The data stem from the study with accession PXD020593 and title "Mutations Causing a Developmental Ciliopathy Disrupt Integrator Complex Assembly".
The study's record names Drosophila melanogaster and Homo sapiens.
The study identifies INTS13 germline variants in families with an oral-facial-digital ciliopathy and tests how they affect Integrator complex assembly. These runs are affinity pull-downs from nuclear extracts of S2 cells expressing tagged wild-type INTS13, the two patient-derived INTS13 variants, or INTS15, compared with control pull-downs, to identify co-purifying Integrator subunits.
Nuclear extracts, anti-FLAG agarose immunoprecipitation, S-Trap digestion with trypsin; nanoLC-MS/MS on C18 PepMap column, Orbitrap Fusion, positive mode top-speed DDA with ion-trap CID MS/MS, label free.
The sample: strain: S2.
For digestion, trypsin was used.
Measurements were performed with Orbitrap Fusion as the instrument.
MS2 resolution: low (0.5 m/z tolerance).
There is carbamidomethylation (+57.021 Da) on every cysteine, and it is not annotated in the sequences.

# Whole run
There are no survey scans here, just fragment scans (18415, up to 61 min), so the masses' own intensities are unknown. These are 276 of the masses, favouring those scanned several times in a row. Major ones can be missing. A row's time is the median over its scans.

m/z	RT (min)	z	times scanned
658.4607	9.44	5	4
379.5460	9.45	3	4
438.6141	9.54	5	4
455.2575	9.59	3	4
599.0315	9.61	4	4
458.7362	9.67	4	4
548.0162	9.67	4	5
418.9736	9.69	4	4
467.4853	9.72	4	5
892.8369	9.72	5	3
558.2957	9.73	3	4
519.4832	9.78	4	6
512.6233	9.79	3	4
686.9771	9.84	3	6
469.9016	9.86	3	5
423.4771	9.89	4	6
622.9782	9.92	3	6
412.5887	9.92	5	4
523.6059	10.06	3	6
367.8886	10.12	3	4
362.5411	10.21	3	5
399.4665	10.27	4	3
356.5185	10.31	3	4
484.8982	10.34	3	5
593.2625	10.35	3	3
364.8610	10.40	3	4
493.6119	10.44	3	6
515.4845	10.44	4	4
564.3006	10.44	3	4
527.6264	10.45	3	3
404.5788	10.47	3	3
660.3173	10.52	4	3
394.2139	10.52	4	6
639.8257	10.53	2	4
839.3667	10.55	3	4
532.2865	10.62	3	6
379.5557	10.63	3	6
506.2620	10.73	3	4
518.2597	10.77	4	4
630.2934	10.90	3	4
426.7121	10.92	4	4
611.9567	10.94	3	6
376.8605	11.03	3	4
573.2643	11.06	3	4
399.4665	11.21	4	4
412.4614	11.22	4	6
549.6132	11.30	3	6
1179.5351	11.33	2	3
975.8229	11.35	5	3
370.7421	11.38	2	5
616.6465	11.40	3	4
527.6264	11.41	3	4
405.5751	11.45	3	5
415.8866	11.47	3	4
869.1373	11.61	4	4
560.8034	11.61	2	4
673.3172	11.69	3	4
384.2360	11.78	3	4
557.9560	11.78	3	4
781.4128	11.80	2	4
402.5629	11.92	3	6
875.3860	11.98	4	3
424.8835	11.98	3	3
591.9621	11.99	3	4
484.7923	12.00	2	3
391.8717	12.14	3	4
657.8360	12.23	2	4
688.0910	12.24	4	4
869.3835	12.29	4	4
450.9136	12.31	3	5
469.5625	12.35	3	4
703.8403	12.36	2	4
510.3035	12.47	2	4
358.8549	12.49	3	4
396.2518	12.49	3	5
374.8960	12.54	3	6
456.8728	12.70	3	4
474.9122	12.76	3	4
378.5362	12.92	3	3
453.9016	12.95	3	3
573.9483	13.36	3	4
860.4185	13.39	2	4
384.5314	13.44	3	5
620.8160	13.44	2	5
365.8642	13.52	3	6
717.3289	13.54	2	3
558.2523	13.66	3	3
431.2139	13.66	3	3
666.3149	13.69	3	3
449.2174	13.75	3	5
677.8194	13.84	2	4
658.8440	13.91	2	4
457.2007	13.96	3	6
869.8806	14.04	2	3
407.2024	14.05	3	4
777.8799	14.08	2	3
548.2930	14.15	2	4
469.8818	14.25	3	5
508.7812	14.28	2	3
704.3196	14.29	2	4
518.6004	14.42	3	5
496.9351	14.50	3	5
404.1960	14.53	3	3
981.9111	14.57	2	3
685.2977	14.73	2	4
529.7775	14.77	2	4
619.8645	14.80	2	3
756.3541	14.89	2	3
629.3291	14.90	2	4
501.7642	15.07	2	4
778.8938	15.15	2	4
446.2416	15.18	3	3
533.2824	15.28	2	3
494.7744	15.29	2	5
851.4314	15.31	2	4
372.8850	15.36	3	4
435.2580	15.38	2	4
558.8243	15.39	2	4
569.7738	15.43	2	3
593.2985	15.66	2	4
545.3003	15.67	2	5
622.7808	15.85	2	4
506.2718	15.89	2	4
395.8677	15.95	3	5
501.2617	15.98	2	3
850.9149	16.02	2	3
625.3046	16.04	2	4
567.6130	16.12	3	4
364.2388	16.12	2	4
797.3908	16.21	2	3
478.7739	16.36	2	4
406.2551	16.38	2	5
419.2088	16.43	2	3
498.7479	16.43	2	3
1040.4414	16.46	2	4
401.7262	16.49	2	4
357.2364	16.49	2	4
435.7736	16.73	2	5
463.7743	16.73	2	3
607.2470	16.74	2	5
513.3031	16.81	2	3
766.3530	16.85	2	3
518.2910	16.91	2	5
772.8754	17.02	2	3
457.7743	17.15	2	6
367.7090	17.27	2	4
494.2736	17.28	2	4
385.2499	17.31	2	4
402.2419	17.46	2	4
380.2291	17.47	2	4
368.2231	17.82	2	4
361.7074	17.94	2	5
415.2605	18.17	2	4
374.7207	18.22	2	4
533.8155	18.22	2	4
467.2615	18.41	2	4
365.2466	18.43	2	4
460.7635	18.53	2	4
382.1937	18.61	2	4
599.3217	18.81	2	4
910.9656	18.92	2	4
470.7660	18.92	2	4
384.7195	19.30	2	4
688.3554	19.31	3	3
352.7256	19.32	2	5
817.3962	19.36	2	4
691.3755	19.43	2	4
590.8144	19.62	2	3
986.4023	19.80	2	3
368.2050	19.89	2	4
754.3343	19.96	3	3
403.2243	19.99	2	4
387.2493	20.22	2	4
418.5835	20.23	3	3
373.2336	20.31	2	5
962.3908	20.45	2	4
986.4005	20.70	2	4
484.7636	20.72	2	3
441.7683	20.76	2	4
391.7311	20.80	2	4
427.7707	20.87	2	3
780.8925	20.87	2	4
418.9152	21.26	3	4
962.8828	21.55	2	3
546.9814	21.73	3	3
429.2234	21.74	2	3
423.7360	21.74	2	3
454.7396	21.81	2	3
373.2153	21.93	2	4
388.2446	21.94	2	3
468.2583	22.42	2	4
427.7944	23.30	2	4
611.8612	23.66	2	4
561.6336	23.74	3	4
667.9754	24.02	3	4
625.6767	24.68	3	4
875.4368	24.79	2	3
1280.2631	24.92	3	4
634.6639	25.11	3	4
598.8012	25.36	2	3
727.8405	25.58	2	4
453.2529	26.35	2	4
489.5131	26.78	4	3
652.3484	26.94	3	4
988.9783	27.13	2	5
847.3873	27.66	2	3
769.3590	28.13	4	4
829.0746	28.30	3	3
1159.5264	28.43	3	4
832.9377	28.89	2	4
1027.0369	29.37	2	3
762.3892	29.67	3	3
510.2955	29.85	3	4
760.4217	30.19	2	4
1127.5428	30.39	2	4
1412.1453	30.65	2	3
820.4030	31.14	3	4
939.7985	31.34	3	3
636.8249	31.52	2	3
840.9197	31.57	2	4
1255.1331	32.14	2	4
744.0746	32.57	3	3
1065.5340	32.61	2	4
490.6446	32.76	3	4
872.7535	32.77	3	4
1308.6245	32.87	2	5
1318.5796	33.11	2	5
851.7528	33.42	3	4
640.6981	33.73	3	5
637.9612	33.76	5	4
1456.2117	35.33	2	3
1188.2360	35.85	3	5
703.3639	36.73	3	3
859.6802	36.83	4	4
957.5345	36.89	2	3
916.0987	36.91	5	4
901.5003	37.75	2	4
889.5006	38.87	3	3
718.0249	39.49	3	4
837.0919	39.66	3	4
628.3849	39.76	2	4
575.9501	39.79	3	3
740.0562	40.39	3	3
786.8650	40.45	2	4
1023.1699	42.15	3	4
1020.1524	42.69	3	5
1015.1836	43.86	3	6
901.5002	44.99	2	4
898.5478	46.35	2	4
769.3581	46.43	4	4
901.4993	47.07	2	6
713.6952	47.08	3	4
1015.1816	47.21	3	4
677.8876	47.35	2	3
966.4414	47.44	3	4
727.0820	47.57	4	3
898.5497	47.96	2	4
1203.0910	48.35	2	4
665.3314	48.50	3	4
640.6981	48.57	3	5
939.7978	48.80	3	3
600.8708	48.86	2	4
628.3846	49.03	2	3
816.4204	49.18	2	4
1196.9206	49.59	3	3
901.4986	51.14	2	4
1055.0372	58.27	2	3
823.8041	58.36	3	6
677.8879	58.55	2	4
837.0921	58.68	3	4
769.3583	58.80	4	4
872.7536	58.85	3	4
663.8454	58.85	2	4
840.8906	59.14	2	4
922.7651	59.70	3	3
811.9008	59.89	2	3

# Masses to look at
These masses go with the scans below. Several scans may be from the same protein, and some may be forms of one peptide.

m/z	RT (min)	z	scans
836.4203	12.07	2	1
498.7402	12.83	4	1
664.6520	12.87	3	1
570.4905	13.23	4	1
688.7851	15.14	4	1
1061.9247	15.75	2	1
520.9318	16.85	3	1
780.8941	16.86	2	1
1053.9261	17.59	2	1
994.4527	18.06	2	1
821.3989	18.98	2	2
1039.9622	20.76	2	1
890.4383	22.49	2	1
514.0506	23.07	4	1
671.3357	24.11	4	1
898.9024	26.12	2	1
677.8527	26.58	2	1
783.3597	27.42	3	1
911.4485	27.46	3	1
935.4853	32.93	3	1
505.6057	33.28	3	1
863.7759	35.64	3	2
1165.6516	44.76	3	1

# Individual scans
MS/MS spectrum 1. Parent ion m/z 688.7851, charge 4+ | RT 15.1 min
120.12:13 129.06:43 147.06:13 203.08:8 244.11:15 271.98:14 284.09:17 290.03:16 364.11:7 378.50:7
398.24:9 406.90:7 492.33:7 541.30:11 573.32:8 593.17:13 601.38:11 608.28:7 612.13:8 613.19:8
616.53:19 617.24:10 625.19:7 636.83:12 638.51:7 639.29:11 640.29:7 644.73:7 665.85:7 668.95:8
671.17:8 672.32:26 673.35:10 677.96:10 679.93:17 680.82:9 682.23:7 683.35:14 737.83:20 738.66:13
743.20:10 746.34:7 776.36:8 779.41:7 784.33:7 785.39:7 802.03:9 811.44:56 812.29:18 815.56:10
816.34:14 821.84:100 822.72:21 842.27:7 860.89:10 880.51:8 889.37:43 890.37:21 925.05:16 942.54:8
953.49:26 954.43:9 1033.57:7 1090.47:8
Peak identities:
120.12 → immonium F
129.06 → y1-H2O
147.06 → y1
271.98 → b2-H2O
290.03 → b2
364.11 → y3
492.33 → y12+++
541.30 → y13+++
573.32 → b5
601.38 → y9++
617.24 → y16+++
636.83 → y10++
672.32 → y11++
737.83 → y12++
776.36 → b15++
811.44 → y13++
821.84 → y22+++
860.89 → y14++
880.51 → y15-H2O++
889.37 → y15++
925.05 → y16++
953.49 → y17++
1033.57 → y18++
1090.47 → y19++
First choice: ECPGENCGAGVFMAAHEDRHYCGK (confidence 99%)
Protein: Ubiquitin-ribosomal protein eS31 fusion protein (RpS27A, P15357)

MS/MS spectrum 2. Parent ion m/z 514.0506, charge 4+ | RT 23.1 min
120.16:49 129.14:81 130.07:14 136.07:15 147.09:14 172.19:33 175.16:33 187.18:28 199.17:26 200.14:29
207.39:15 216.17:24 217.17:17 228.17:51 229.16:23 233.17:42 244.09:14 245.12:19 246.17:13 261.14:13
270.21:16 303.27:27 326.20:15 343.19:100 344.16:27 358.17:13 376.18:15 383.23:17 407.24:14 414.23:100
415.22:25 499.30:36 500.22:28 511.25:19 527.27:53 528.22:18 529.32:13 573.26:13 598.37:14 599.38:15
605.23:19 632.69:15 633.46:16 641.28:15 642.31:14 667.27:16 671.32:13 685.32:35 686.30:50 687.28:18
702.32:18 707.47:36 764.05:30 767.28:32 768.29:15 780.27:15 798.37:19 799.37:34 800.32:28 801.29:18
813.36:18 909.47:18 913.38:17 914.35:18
Peak identities:
120.16 → immonium F
172.19 → y3++
175.16 → y1
216.17 → b2
228.17 → y2-H2O
246.17 → y2
326.20 → y3-NH3
343.19 → y3
414.23 → y4
415.22 → y4 isotope
527.27 → y5
528.22 → y5 isotope
573.26 → b5 or b11++
633.46 → y12++
707.47 → b14++
764.05 → b15++
909.47 → y9
First choice: SKPFLSGADIKPTALIAPAR (confidence 99%)
Protein: Hat-trick, isoform D (htk, Q9VWP5)

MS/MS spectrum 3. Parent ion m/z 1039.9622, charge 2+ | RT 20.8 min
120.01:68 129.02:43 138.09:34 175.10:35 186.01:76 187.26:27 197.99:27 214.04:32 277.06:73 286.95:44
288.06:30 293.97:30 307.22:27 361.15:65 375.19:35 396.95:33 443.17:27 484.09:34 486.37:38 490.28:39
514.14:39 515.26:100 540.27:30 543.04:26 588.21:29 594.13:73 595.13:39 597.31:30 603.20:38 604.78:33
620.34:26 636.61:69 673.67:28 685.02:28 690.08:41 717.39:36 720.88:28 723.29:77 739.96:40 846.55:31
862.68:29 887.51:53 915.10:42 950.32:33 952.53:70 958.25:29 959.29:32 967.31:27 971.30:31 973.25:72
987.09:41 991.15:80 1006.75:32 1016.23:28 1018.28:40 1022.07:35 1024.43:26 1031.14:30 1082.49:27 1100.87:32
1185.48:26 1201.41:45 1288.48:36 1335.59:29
Peak identities:
120.01 → immonium F
129.02 → y1-H2O
186.01 → a2
214.04 → b2
361.15 → b3
490.28 → b4
594.13 → y6
603.20 → b5
690.08 → b6
958.25 → y10
1031.14 → precursor-H2O++
1201.41 → y12
1288.48 → y13
First choice: NVFELSTSNEGSGYSSGESK (confidence 90%)
Protein: Hat-trick, isoform D (htk, Q9VWP5)

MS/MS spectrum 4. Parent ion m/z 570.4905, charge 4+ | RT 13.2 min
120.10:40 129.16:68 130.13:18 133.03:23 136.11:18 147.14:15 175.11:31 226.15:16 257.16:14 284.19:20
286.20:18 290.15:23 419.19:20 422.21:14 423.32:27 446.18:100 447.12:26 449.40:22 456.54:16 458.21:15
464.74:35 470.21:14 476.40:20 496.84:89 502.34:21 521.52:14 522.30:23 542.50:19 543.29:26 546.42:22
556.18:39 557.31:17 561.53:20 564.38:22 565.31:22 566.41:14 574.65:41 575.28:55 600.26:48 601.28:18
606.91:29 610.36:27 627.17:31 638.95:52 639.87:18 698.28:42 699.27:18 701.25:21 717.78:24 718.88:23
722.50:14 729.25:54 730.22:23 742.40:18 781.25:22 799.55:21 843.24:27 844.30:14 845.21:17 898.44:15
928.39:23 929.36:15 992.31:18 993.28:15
Peak identities:
120.10 → immonium F
129.16 → a1
175.11 → y1
286.20 → b2
290.15 → y2
419.19 → y3
422.21 → b7++
423.32 → y7++
446.18 → b3
447.12 → b3 isotope
496.84 → y8++
502.34 → b8++
543.29 → b4
546.42 → y9++
556.18 → y4
557.31 → y4 isotope
574.65 → y10++
600.26 → b5
601.28 → b5 isotope
610.36 → y11++
627.17 → y5
638.95 → y12++
698.28 → y6
699.27 → y6 isotope
701.25 → a6
717.78 → b13++
729.25 → b6
730.22 → b6 isotope
843.24 → b7
844.30 → b7 isotope
845.21 → y7
992.31 → y8
First choice: RECPGENCGAGVFM[Oxidation]AAHEDR (confidence 99%)
Protein: Ubiquitin-ribosomal protein eS31 fusion protein (RpS27A, P15357)

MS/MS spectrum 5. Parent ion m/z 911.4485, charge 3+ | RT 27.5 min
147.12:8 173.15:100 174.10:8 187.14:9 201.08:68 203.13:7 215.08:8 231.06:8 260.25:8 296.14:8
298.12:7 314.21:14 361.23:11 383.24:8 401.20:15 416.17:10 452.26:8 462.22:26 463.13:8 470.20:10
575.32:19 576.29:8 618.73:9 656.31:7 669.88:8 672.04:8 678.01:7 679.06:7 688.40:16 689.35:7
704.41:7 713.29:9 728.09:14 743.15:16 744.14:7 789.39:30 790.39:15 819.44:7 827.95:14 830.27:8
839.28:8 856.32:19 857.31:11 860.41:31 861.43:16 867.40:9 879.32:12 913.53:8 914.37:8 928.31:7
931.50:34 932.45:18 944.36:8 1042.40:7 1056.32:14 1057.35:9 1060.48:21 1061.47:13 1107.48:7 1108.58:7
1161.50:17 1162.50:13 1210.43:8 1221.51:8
Peak identities:
147.12 → y1
173.15 → a2
201.08 → b2
260.25 → y2
296.14 → b3-H2O
314.21 → b3
361.23 → y3
383.24 → b4-H2O
401.20 → b4
462.22 → y4
463.13 → y4 isotope
575.32 → y5
576.29 → y5 isotope
688.40 → y6
713.29 → b13-NH3++ or b13-H2O++
789.39 → y7
827.95 → b15-H2O++
860.41 → y8
861.43 → y8 isotope
913.53 → y9-H2O
928.31 → b8
931.50 → y9
932.45 → y9 isotope
1056.32 → b9
1057.35 → b9 isotope
1060.48 → y10
1061.47 → y10 isotope
1161.50 → y11
1162.50 → y11 isotope
1210.43 → y22++
First choice: SILSDDCHQPTTSETEAATILTTIK (confidence 99%)
Protein: Host cell factor (Hcf, Q9V4C8)

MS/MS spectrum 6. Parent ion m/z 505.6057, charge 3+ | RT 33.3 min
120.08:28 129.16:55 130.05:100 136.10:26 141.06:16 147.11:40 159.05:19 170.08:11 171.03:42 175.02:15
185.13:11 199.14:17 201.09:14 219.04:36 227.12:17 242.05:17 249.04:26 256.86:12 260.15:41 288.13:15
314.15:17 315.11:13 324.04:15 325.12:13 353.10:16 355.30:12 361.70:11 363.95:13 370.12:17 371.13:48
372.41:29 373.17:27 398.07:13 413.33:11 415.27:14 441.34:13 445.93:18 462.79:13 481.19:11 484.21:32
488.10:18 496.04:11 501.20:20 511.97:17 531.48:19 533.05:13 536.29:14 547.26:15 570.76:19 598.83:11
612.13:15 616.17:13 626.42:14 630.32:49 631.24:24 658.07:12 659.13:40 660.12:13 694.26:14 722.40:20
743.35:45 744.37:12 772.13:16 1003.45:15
Peak identities:
120.08 → immonium F
147.11 → y1
219.04 → a2
242.05 → y2-H2O
260.15 → y2
372.41 → y6++
373.17 → y3
484.21 → y4-NH3
501.20 → y4
570.76 → y9++
630.32 → y5
631.24 → y5 isotope
659.13 → b5
660.12 → b5 isotope
743.35 → y6
744.37 → y6 isotope
1003.45 → y8
First choice: DMQHFILEQILK (confidence 99%)
Protein: Aspartyl-tRNA synthetase, mitochondrial, isoform D (AspRS-m, M9PDL2)

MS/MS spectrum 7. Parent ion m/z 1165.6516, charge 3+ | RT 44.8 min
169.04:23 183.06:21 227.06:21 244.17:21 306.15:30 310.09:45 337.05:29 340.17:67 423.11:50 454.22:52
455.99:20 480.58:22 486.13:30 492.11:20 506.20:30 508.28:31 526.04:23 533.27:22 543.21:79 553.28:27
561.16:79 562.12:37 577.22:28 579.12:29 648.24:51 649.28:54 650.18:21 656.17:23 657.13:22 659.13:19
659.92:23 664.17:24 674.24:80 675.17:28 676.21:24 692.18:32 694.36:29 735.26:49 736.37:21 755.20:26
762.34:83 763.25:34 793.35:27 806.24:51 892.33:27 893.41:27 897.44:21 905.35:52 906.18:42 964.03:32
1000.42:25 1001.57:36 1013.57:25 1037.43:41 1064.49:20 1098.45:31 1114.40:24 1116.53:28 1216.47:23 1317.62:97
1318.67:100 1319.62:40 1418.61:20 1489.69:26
Peak identities:
183.06 → b2-H2O
306.15 → y2
506.20 → y4
561.16 → b6-H2O
562.12 → b6-H2O isotope
577.22 → y5
579.12 → b6
648.24 → y6
674.24 → b7-H2O
675.17 → b7-H2O isotope
692.18 → b7
735.26 → y7
736.37 → y7 isotope
806.24 → y8
905.35 → y9
1001.57 → b10
1114.40 → b11
1317.62 → y13
1318.67 → y13 isotope
1418.61 → y14
1489.69 → y15
First choice: SISSFGIPIVLPEIPASVVVATPALMVASAATVMR (confidence 90%)
Protein: Hat-trick, isoform D (htk, Q9VWP5)

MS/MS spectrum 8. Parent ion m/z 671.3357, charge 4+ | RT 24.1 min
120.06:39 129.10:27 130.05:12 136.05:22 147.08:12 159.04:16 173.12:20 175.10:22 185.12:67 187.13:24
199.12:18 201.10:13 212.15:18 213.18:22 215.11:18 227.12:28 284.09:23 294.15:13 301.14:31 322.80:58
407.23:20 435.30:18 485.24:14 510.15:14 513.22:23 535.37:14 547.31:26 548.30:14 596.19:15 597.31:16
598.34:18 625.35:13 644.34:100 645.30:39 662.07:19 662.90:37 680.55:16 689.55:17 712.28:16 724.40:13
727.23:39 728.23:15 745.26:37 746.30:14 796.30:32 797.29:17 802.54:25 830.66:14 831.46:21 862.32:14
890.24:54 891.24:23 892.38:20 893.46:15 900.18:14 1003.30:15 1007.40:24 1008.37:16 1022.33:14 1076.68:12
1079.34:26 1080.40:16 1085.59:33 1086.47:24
Peak identities:
120.06 → immonium F
136.05 → immonium Y
175.10 → y1
185.12 → a2
213.18 → b2
322.80 → y5++
485.24 → a4
513.22 → b4
535.37 → y13+++
547.31 → y4
625.35 → y10++
644.34 → y5
645.30 → y5 isotope
689.55 → y11++
745.26 → y6
746.30 → y6 isotope
796.30 → b7
797.29 → b7 isotope
802.54 → y13++
1007.40 → y8
1008.37 → y8 isotope
1022.33 → b9
1079.34 → b10
1080.40 → b10 isotope
1085.59 → y19++
First choice: VIYHPEGPEGPEQELDFTPPFKR (confidence 99%)
Protein: Lysine--tRNA ligase (Aats-lys-RC, G7H7Z0)

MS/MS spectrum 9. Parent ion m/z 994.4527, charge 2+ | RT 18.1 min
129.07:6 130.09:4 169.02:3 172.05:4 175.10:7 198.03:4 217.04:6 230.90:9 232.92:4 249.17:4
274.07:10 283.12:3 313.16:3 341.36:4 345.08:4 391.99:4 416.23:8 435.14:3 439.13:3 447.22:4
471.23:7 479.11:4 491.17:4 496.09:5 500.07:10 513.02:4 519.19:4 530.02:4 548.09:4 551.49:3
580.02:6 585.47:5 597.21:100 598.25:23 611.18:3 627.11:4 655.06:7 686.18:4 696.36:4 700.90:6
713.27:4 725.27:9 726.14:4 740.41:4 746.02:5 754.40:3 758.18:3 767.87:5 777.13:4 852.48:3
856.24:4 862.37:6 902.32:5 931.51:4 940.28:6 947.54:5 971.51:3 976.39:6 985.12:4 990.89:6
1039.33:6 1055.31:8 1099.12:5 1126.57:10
Peak identities:
175.10 → y1
217.04 → a2
274.07 → y2
416.23 → b4
500.07 → y4
530.02 → b5-NH3
597.21 → y5
598.25 → y5 isotope
725.27 → y6
726.14 → y6 isotope
862.37 → b8
940.28 → y8
1055.31 → y9
1126.57 → y10
First choice: MLNGMSNNADNTQPPEVR (confidence 99%)
Protein: Ubiquilin-like protein (Ubqn, Q9VWD9)

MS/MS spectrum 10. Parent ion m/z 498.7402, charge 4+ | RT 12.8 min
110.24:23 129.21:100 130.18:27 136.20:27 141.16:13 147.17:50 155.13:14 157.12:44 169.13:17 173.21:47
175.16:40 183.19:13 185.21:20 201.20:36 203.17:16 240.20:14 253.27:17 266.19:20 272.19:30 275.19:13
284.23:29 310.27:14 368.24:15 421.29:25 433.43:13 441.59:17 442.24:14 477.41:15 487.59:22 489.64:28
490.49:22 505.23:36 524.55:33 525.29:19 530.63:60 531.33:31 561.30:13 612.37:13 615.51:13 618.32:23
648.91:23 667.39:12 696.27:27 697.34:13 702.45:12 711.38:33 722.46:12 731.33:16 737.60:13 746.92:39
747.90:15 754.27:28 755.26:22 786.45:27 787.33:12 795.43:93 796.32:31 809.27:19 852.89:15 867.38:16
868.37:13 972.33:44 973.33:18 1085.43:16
Peak identities:
110.24 → immonium H
129.21 → y1-H2O
136.20 → immonium Y
147.17 → y1
173.21 → a2
183.19 → b2-H2O
201.20 → b2
266.19 → y2-H2O
284.23 → y2
421.29 → y3
530.63 → y13+++
648.91 → b12++
696.27 → y5
697.34 → y5 isotope
711.38 → y11++
746.92 → y12++
786.45 → b14++ or y13-H2O++
795.43 → y13++
852.89 → y14++
972.33 → y7
973.33 → y7 isotope
1085.43 → y8
First choice: LSSDPAAQHIYICDHHK (confidence 99%)
Protein: Histone deacetylase complex subunit SAP30 homolog (Sap30, Q9VXB3)

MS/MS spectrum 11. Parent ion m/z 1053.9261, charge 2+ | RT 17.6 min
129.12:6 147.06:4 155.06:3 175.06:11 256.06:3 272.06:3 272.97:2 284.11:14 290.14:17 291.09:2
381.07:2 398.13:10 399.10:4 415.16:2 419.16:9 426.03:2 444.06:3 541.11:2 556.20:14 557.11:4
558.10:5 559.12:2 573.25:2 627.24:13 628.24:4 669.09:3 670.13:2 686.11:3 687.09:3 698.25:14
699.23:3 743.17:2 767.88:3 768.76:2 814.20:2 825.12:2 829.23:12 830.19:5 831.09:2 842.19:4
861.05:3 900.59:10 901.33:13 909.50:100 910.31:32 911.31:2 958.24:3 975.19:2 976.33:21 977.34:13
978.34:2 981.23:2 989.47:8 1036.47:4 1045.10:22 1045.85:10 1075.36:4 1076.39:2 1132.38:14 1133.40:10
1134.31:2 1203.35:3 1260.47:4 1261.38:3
Compared with scan 4, this peptide measures about 172.10 Da lighter. Shared peaks include that scan's y1, y2, y3, y4, y5 and y6.
Peak identities:
175.06 → y1
290.14 → y2
419.16 → y3
444.06 → b4
556.20 → y4
557.11 → y4 isotope
573.25 → b5
627.24 → y5
628.24 → y5 isotope
669.09 → b6-H2O
698.25 → y6
699.23 → y6 isotope
767.88 → y14++
829.23 → b7-H2O or y7
861.05 → y16++
909.50 → y17++ or b17++
958.24 → b9-NH3
975.19 → b9
976.33 → y8
977.34 → y8 isotope
989.47 → y18++
1045.10 → precursor-H2O++
1045.85 → precursor-NH3++
1075.36 → y9
1076.39 → y9 isotope
1132.38 → y10
1133.40 → y10 isotope
First choice: ECPGENCGAGVFMAAHEDR (confidence 99%)
Protein: Ubiquitin-ribosomal protein eS31 fusion protein (RpS27A, P15357)

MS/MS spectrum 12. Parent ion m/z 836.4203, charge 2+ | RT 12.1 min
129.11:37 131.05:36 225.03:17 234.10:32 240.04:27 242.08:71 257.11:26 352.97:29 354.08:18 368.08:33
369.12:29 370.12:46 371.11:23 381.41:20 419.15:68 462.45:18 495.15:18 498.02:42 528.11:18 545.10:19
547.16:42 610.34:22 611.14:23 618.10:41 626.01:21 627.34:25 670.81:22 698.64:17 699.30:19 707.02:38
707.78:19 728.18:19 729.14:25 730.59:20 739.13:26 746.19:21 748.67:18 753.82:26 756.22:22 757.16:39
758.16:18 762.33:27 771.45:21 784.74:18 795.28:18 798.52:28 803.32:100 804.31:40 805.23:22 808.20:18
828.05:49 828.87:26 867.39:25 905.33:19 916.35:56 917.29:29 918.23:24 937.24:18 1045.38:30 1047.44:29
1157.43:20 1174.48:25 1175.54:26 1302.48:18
Peak identities:
225.03 → b2-NH3
234.10 → y2
242.08 → b2
370.12 → b3
419.15 → y4
498.02 → b4
547.16 → y5
618.10 → y6
627.34 → b5
728.18 → a6 or y7-H2O
746.19 → y7
756.22 → b6
803.32 → y8
804.31 → y8 isotope
916.35 → y9
917.29 → y9 isotope
1045.38 → y10
1157.43 → y11-NH3
1174.48 → y11
1302.48 → y12
First choice: LQQQEELGQAQGQSK (confidence 99%)
Protein: Hat-trick, isoform D (htk, Q9VWP5)

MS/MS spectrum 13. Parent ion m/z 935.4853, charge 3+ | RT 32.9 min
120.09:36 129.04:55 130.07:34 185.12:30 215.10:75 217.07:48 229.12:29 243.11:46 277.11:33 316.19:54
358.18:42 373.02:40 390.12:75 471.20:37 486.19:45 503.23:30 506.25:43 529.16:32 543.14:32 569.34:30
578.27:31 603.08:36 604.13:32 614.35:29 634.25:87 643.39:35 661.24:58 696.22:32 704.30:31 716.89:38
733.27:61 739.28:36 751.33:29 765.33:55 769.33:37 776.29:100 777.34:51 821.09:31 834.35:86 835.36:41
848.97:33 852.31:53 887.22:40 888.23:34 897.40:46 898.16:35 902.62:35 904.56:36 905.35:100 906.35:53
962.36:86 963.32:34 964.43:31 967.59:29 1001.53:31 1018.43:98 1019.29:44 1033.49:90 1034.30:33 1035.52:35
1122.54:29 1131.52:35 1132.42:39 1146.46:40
Peak identities:
120.09 → immonium F
506.25 → y4
634.25 → y5
661.24 → b6
733.27 → y6
751.33 → y13-NH3++ or y13-H2O++
765.33 → b14++
834.35 → y7
835.36 → y7 isotope
902.62 → y16++
962.36 → y8
963.32 → y8 isotope
1001.53 → b9
1033.49 → y9
1034.30 → y9 isotope
1146.46 → y10
First choice: KSPSFNLNITALNEELAQTVQETTR (confidence 99%)
Protein: Hat-trick, isoform D (htk, Q9VWP5)

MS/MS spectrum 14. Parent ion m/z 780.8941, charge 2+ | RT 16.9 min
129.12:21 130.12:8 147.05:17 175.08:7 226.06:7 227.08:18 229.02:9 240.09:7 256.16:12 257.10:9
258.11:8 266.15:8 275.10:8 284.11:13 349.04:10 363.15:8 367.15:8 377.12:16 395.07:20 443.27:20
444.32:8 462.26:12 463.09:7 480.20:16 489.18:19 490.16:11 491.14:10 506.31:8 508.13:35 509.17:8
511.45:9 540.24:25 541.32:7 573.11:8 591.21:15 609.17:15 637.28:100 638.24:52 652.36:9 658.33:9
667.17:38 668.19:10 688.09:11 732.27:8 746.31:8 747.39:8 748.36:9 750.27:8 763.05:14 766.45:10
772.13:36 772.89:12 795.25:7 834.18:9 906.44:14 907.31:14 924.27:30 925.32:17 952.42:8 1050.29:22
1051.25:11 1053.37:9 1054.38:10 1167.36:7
Peak identities:
147.05 → y1
240.09 → b3-H2O
275.10 → y2
367.15 → a4
377.12 → b4-H2O
395.07 → b4
443.27 → y4
444.32 → y4 isotope
480.20 → a5
508.13 → b5
509.17 → b5 isotope
540.24 → y5
541.32 → y5 isotope
591.21 → b6-H2O
609.17 → b6
637.28 → y6
638.24 → y6 isotope
652.36 → y11++
748.36 → y7-H2O
766.45 → y7
772.13 → precursor-H2O++
795.25 → b7
924.27 → b8
925.32 → b8 isotope
952.42 → y8
1053.37 → y9
First choice: EGAHLTWEPPPAQK (confidence 99%)
Protein: Host cell factor (Hcf, Q9V4C8)

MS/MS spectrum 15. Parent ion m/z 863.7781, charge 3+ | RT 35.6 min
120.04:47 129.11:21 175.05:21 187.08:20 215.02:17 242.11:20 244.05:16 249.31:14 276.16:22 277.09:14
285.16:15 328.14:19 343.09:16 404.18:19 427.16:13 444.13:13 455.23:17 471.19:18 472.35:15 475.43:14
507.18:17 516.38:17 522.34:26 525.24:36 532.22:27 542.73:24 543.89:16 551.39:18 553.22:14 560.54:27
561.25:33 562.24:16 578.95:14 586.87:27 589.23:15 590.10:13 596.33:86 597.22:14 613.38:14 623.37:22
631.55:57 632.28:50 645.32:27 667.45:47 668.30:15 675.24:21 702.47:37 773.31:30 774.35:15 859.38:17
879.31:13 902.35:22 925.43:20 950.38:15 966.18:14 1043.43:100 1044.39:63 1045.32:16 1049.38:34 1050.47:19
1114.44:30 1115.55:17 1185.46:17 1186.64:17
Peak identities:
404.18 → b5
522.34 → y10++
525.24 → b12++
596.33 → b14++
631.55 → b15++
667.45 → b16++
675.24 → y6
702.47 → b17++
859.38 → y8
879.31 → b10
950.38 → b11
1043.43 → y10
1044.39 → y10 isotope
1049.38 → b12
1050.47 → b12 isotope
1114.44 → y11
1115.55 → y11 isotope
1185.46 → y12
First choice: ASTGSSSAMVAVAAAAAAAPSAILQDATK (confidence 90%)
Protein: Enhancer of mRNA-decapping protein 4 homolog (Ge-1, Q9VKK1)

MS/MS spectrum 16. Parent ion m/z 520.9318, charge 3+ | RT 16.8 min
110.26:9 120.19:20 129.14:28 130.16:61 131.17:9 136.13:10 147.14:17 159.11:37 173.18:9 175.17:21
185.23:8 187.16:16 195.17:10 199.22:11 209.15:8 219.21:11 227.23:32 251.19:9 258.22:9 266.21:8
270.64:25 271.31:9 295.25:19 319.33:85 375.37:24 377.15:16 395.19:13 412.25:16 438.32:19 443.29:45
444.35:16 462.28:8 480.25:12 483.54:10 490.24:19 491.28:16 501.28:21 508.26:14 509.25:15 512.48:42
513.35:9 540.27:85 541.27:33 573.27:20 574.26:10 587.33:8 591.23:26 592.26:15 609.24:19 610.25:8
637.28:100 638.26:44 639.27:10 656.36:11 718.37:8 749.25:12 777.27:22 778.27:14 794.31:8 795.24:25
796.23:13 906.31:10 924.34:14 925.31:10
The same neutral mass as scan 14, at another charge and at about the same time. Shared peaks include scan 14's b5, b6, b7, b8, y1, y4, y5 and y6.
Peak identities:
147.14 → y1
159.11 → immonium W
187.16 → b2
258.22 → b3 or y2-NH3
319.33 → y6++
377.15 → b4-H2O
395.19 → b4
443.29 → y4
444.35 → y4 isotope
490.24 → b5-H2O
508.26 → b5
540.27 → y5
541.27 → y5 isotope
591.23 → b6-H2O
609.24 → b6
610.25 → b6 isotope
637.28 → y6
638.26 → y6 isotope
795.24 → b7
796.23 → b7 isotope
924.34 → b8
925.31 → b8 isotope
First choice: EGAHLTWEPPPAQK (confidence 98%)
Protein: Host cell factor (Hcf, Q9V4C8)

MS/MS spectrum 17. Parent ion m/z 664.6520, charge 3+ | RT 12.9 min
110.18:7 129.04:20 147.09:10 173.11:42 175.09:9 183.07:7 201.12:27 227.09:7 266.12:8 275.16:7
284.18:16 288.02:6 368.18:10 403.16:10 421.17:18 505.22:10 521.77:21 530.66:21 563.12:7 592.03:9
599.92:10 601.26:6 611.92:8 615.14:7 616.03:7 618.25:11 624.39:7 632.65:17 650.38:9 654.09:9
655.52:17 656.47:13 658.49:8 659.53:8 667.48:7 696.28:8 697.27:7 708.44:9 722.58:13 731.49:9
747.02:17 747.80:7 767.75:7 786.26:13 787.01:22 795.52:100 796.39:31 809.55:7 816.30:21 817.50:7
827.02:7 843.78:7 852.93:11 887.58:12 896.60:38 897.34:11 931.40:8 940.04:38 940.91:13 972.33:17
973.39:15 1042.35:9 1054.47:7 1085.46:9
The same neutral mass as scan 10, in a different charge state and at about the same time. Recurring here: scan 10's y3, y5, y7, y8, y12++, y13++, y13+++ and y14++.
Peak identities:
110.18 → immonium H
129.04 → y1-H2O
147.09 → y1
173.11 → a2
183.07 → b2-H2O
201.12 → b2
266.12 → y2-H2O
284.18 → y2
288.02 → b3
403.16 → b4
421.17 → y3
530.66 → y13+++
611.92 → y9++
624.39 → b7-H2O
696.28 → y5
747.02 → y12++
786.26 → b14++ or y13-H2O++
795.52 → y13++
809.55 → y6
852.93 → y14++
887.58 → y15-H2O++
896.60 → y15++
940.04 → y16++
972.33 → y7
1085.46 → y8
First choice: LSSDPAAQHIYICDHHK (confidence 99%)
Protein: Histone deacetylase complex subunit SAP30 homolog (Sap30, Q9VXB3)

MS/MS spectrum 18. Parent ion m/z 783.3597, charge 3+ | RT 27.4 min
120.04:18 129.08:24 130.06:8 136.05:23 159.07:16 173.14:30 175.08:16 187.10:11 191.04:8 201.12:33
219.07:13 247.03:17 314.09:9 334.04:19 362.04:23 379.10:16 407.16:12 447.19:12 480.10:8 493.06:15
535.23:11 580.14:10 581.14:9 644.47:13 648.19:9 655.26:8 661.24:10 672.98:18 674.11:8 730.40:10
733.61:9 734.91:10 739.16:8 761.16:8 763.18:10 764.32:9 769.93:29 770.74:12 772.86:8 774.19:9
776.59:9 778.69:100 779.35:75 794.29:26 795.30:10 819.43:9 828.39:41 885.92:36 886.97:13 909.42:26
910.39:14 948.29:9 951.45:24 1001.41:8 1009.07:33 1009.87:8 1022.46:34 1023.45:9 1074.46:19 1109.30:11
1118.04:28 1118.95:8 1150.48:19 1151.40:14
Peak identities:
120.04 → immonium F
173.14 → a2
175.08 → y1
201.12 → b2
314.09 → b3-H2O
362.04 → y3-NH3
379.10 → y3
447.19 → b4
480.10 → y4
644.47 → y11++
672.98 → y12++ or y18+++
730.40 → y13++
774.19 → b7-H2O
778.69 → y14++
794.29 → y7
795.30 → y7 isotope
828.39 → y15++
885.92 → y16++
909.42 → y8
910.39 → y8 isotope
951.45 → y17++
1009.07 → y18++
1022.46 → y9
1023.45 → y9 isotope
1074.46 → y19++
1118.04 → y20++
1150.48 → y10
1151.40 → y10 isotope
First choice: ISMDMDVPDGHQLDSNLTGFR (confidence 99%)
Protein: Host cell factor (Hcf, Q9V4C8)

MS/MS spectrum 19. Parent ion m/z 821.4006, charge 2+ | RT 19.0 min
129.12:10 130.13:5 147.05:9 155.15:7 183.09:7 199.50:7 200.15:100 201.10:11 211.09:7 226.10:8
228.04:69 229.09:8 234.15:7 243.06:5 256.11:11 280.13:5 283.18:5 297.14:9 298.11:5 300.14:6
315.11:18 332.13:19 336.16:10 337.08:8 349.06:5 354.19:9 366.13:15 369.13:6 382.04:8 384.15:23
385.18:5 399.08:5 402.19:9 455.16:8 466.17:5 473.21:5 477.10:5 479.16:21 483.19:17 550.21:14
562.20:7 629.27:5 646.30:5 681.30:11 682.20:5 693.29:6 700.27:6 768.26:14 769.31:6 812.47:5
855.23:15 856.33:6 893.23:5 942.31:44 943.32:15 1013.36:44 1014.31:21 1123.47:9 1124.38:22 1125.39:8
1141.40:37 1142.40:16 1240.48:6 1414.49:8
Peak identities:
147.05 → y1
200.15 → a2
211.09 → b2-NH3
228.04 → b2
297.14 → b3-H2O
315.11 → b3
332.13 → y3
384.15 → b4-H2O
402.19 → b4
473.21 → a5
479.16 → y4
483.19 → b5-H2O
550.21 → y5
562.20 → y11-H2O++
629.27 → b6
681.30 → y6
700.27 → b7
768.26 → y7
812.47 → precursor-H2O++
855.23 → y8
942.31 → y9
1013.36 → y10
1014.31 → y10 isotope
1123.47 → y11-H2O
1124.38 → y11-NH3
1125.39 → y11-NH3 isotope
1141.40 → y11
1142.40 → y11 isotope
1240.48 → y12
1414.49 → y14
First choice: NISSVQASSSMAFGQK (confidence 99%)
Protein: Host cell factor (Hcf, Q9V4C8)

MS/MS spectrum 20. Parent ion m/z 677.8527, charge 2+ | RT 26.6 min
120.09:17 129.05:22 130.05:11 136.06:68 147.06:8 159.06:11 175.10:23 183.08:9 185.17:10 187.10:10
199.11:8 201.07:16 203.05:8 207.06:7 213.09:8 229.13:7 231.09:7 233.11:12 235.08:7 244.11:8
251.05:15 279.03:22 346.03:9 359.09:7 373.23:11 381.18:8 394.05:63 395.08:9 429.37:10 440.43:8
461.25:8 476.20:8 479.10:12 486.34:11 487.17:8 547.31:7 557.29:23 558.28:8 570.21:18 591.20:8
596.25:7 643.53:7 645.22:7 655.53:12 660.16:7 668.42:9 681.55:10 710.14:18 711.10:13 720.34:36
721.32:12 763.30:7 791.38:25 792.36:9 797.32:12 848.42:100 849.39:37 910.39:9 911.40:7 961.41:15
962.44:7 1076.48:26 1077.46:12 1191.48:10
Peak identities:
175.10 → y1
251.05 → a2
279.03 → b2
373.23 → y3
394.05 → b3
395.08 → b3 isotope
479.10 → a4
486.34 → y4
557.29 → y5
558.28 → y5 isotope
596.25 → y11++
720.34 → y6
721.32 → y6 isotope
791.38 → y7
792.36 → y7 isotope
848.42 → y8
849.39 → y8 isotope
961.41 → y9
962.44 → y9 isotope
1076.48 → y10
1077.46 → y10 isotope
1191.48 → y11
First choice: YDDLGAYAIVVR (confidence 99%)
Protein: Aspartyl-tRNA synthetase, mitochondrial, isoform D (AspRS-m, M9PDL2)

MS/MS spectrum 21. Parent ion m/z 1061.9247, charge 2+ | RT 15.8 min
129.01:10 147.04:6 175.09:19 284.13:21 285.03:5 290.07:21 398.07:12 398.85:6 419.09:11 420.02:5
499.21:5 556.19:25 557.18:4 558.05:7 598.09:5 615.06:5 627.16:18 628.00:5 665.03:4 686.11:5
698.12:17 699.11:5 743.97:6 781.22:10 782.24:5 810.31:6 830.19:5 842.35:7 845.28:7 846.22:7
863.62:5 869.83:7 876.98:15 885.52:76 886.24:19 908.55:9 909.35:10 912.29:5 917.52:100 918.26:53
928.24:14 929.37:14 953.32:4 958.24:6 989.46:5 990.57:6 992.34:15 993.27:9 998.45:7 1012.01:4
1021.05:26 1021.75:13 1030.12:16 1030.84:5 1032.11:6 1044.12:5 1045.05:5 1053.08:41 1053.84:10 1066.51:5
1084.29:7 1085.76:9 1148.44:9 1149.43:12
Against scan 11, the neutral mass is about 16.00 Da heavier. The peaks in common include that scan's y1, y3, y4, y5 and y6. Shifted by that mass: that scan's y8 to 992.34, y10 to 1148.44.
Peak identities:
175.09 → y1
290.07 → y2 or b2
419.09 → y3
556.19 → y4
557.18 → y4 isotope
627.16 → y5
628.00 → y5 isotope
698.12 → y6
699.11 → y6 isotope
830.19 → b7-NH3
845.28 → y7
886.24 → b8-H2O
917.52 → y17++ or b17++
958.24 → b9-NH3
992.34 → y8
993.27 → y8 isotope
1053.08 → precursor-H2O++
1148.44 → y10
First choice: ECPGENCGAGVFM[Oxidation]AAHEDR (confidence 99%)
Protein: Ubiquitin-ribosomal protein eS31 fusion protein (RpS27A, P15357)

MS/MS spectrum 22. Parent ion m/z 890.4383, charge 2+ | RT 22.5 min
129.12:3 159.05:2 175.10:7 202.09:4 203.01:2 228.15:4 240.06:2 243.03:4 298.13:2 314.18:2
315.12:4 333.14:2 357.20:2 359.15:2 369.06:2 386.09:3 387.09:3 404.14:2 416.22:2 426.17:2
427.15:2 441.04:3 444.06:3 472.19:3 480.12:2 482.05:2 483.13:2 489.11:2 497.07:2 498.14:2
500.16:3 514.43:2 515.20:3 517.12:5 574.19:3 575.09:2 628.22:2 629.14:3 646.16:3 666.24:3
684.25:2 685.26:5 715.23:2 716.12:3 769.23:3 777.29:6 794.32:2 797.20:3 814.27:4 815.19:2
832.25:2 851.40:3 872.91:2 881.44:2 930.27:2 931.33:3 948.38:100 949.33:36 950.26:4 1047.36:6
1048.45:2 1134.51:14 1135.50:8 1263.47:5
Peak identities:
203.01 → b2
386.09 → b4-H2O
404.14 → b4
416.22 → y3
426.17 → y8++
489.11 → a5
500.16 → b5-NH3
517.12 → b5
574.19 → y5
628.22 → b6-H2O
629.14 → b6-NH3
646.16 → b6
715.23 → b7-H2O
716.12 → b7-NH3
777.29 → y7-NH3
794.32 → y7
814.27 → b8-H2O
832.25 → b8
851.40 → y8
931.33 → y9-NH3
948.38 → y9
949.33 → y9 isotope
1047.36 → y10
1048.45 → y10 isotope
1134.51 → y11
1135.50 → y11 isotope
1263.47 → y12
First choice: AMSNLESVPGGYSALQR (confidence 99%)
Protein: Ubiquilin-like protein (Ubqn, Q9VWD9)

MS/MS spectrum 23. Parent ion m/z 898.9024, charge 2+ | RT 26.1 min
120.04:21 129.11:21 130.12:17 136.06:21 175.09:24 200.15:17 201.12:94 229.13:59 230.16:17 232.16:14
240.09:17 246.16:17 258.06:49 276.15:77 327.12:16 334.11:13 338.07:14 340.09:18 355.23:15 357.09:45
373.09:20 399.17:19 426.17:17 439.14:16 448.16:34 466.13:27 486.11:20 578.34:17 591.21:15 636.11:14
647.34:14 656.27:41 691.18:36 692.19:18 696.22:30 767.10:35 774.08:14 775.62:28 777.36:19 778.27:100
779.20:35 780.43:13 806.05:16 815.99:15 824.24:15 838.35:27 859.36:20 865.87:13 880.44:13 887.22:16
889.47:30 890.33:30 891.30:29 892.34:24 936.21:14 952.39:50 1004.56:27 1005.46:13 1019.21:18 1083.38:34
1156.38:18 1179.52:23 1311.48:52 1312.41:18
Peak identities:
120.04 → immonium F
175.09 → y1
201.12 → a2
229.13 → b2
232.16 → y2
340.09 → b3-NH3
357.09 → b3
448.16 → y4-H2O
466.13 → y4
486.11 → b4
656.27 → y12++
696.22 → y6 or b6-H2O
767.10 → y7
838.35 → y8
889.47 → precursor-H2O++
952.39 → y9
1083.38 → y10
1311.48 → y12
1312.41 → y12 isotope
First choice: DIQEPMMNAATESFGR (confidence 99%)
Protein: Ubiquilin-like protein (Ubqn, Q9VWD9)

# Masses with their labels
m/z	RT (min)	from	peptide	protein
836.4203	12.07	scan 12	LQQQEELGQAQGQSK	htk
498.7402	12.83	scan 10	LSSDPAAQHIYICDHHK	Sap30
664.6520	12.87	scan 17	LSSDPAAQHIYICDHHK	Sap30
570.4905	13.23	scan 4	RECPGENCGAGVFM[Oxidation]AAHEDR	RpS27A
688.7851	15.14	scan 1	ECPGENCGAGVFMAAHEDRHYCGK	RpS27A
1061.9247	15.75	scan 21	ECPGENCGAGVFM[Oxidation]AAHEDR	RpS27A
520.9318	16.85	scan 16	EGAHLTWEPPPAQK	Hcf
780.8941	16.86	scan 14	EGAHLTWEPPPAQK	Hcf
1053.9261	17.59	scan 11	ECPGENCGAGVFMAAHEDR	RpS27A
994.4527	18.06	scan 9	MLNGMSNNADNTQPPEVR	Ubqn
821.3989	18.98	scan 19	NISSVQASSSMAFGQK	Hcf
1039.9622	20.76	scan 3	NVFELSTSNEGSGYSSGESK	htk
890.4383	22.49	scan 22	AMSNLESVPGGYSALQR	Ubqn
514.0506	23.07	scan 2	SKPFLSGADIKPTALIAPAR	htk
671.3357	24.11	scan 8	VIYHPEGPEGPEQELDFTPPFKR	Aats-lys-RC
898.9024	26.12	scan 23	DIQEPMMNAATESFGR	Ubqn
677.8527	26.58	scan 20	YDDLGAYAIVVR	AspRS-m
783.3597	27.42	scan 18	ISMDMDVPDGHQLDSNLTGFR	Hcf
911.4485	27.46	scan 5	SILSDDCHQPTTSETEAATILTTIK	Hcf
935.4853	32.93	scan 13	KSPSFNLNITALNEELAQTVQETTR	htk
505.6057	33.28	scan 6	DMQHFILEQILK	AspRS-m
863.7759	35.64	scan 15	ASTGSSSAMVAVAAAAAAAPSAILQDATK	Ge-1
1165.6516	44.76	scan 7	SISSFGIPIVLPEIPASVVVATPALMVASAATVMR	htk

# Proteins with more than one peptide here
- Scans 1, 4, 11 and 21: 3 peptides of Ubiquitin-ribosomal protein eS31 fusion protein (RpS27A, P15357). These scans cover residues 119-143 of its 156 residues.
- Scans 2, 3, 7, 12 and 13: 5 peptides of Hat-trick, isoform D (htk, Q9VWP5). These scans cover residues 1157-1176, 1568-1592, 1681-1700 and 2002-2051 of its 2486 residues.
- Scans 5, 14, 16, 18 and 19: 4 peptides of Host cell factor (Hcf, Q9V4C8). These scans cover residues 39-59, 885-900, 1116-1140 and 1358-1371 of its 1500 residues.
- Scans 6 and 20: 2 peptides of Aspartyl-tRNA synthetase, mitochondrial, isoform D (AspRS-m, M9PDL2). These scans cover residues 770-781 and 955-966 of its 1139 residues.
- Scans 9, 22 and 23: 3 peptides of Ubiquilin-like protein (Ubqn, Q9VWD9). These scans cover residues 211-227, 231-246 and 484-501 of its 547 residues.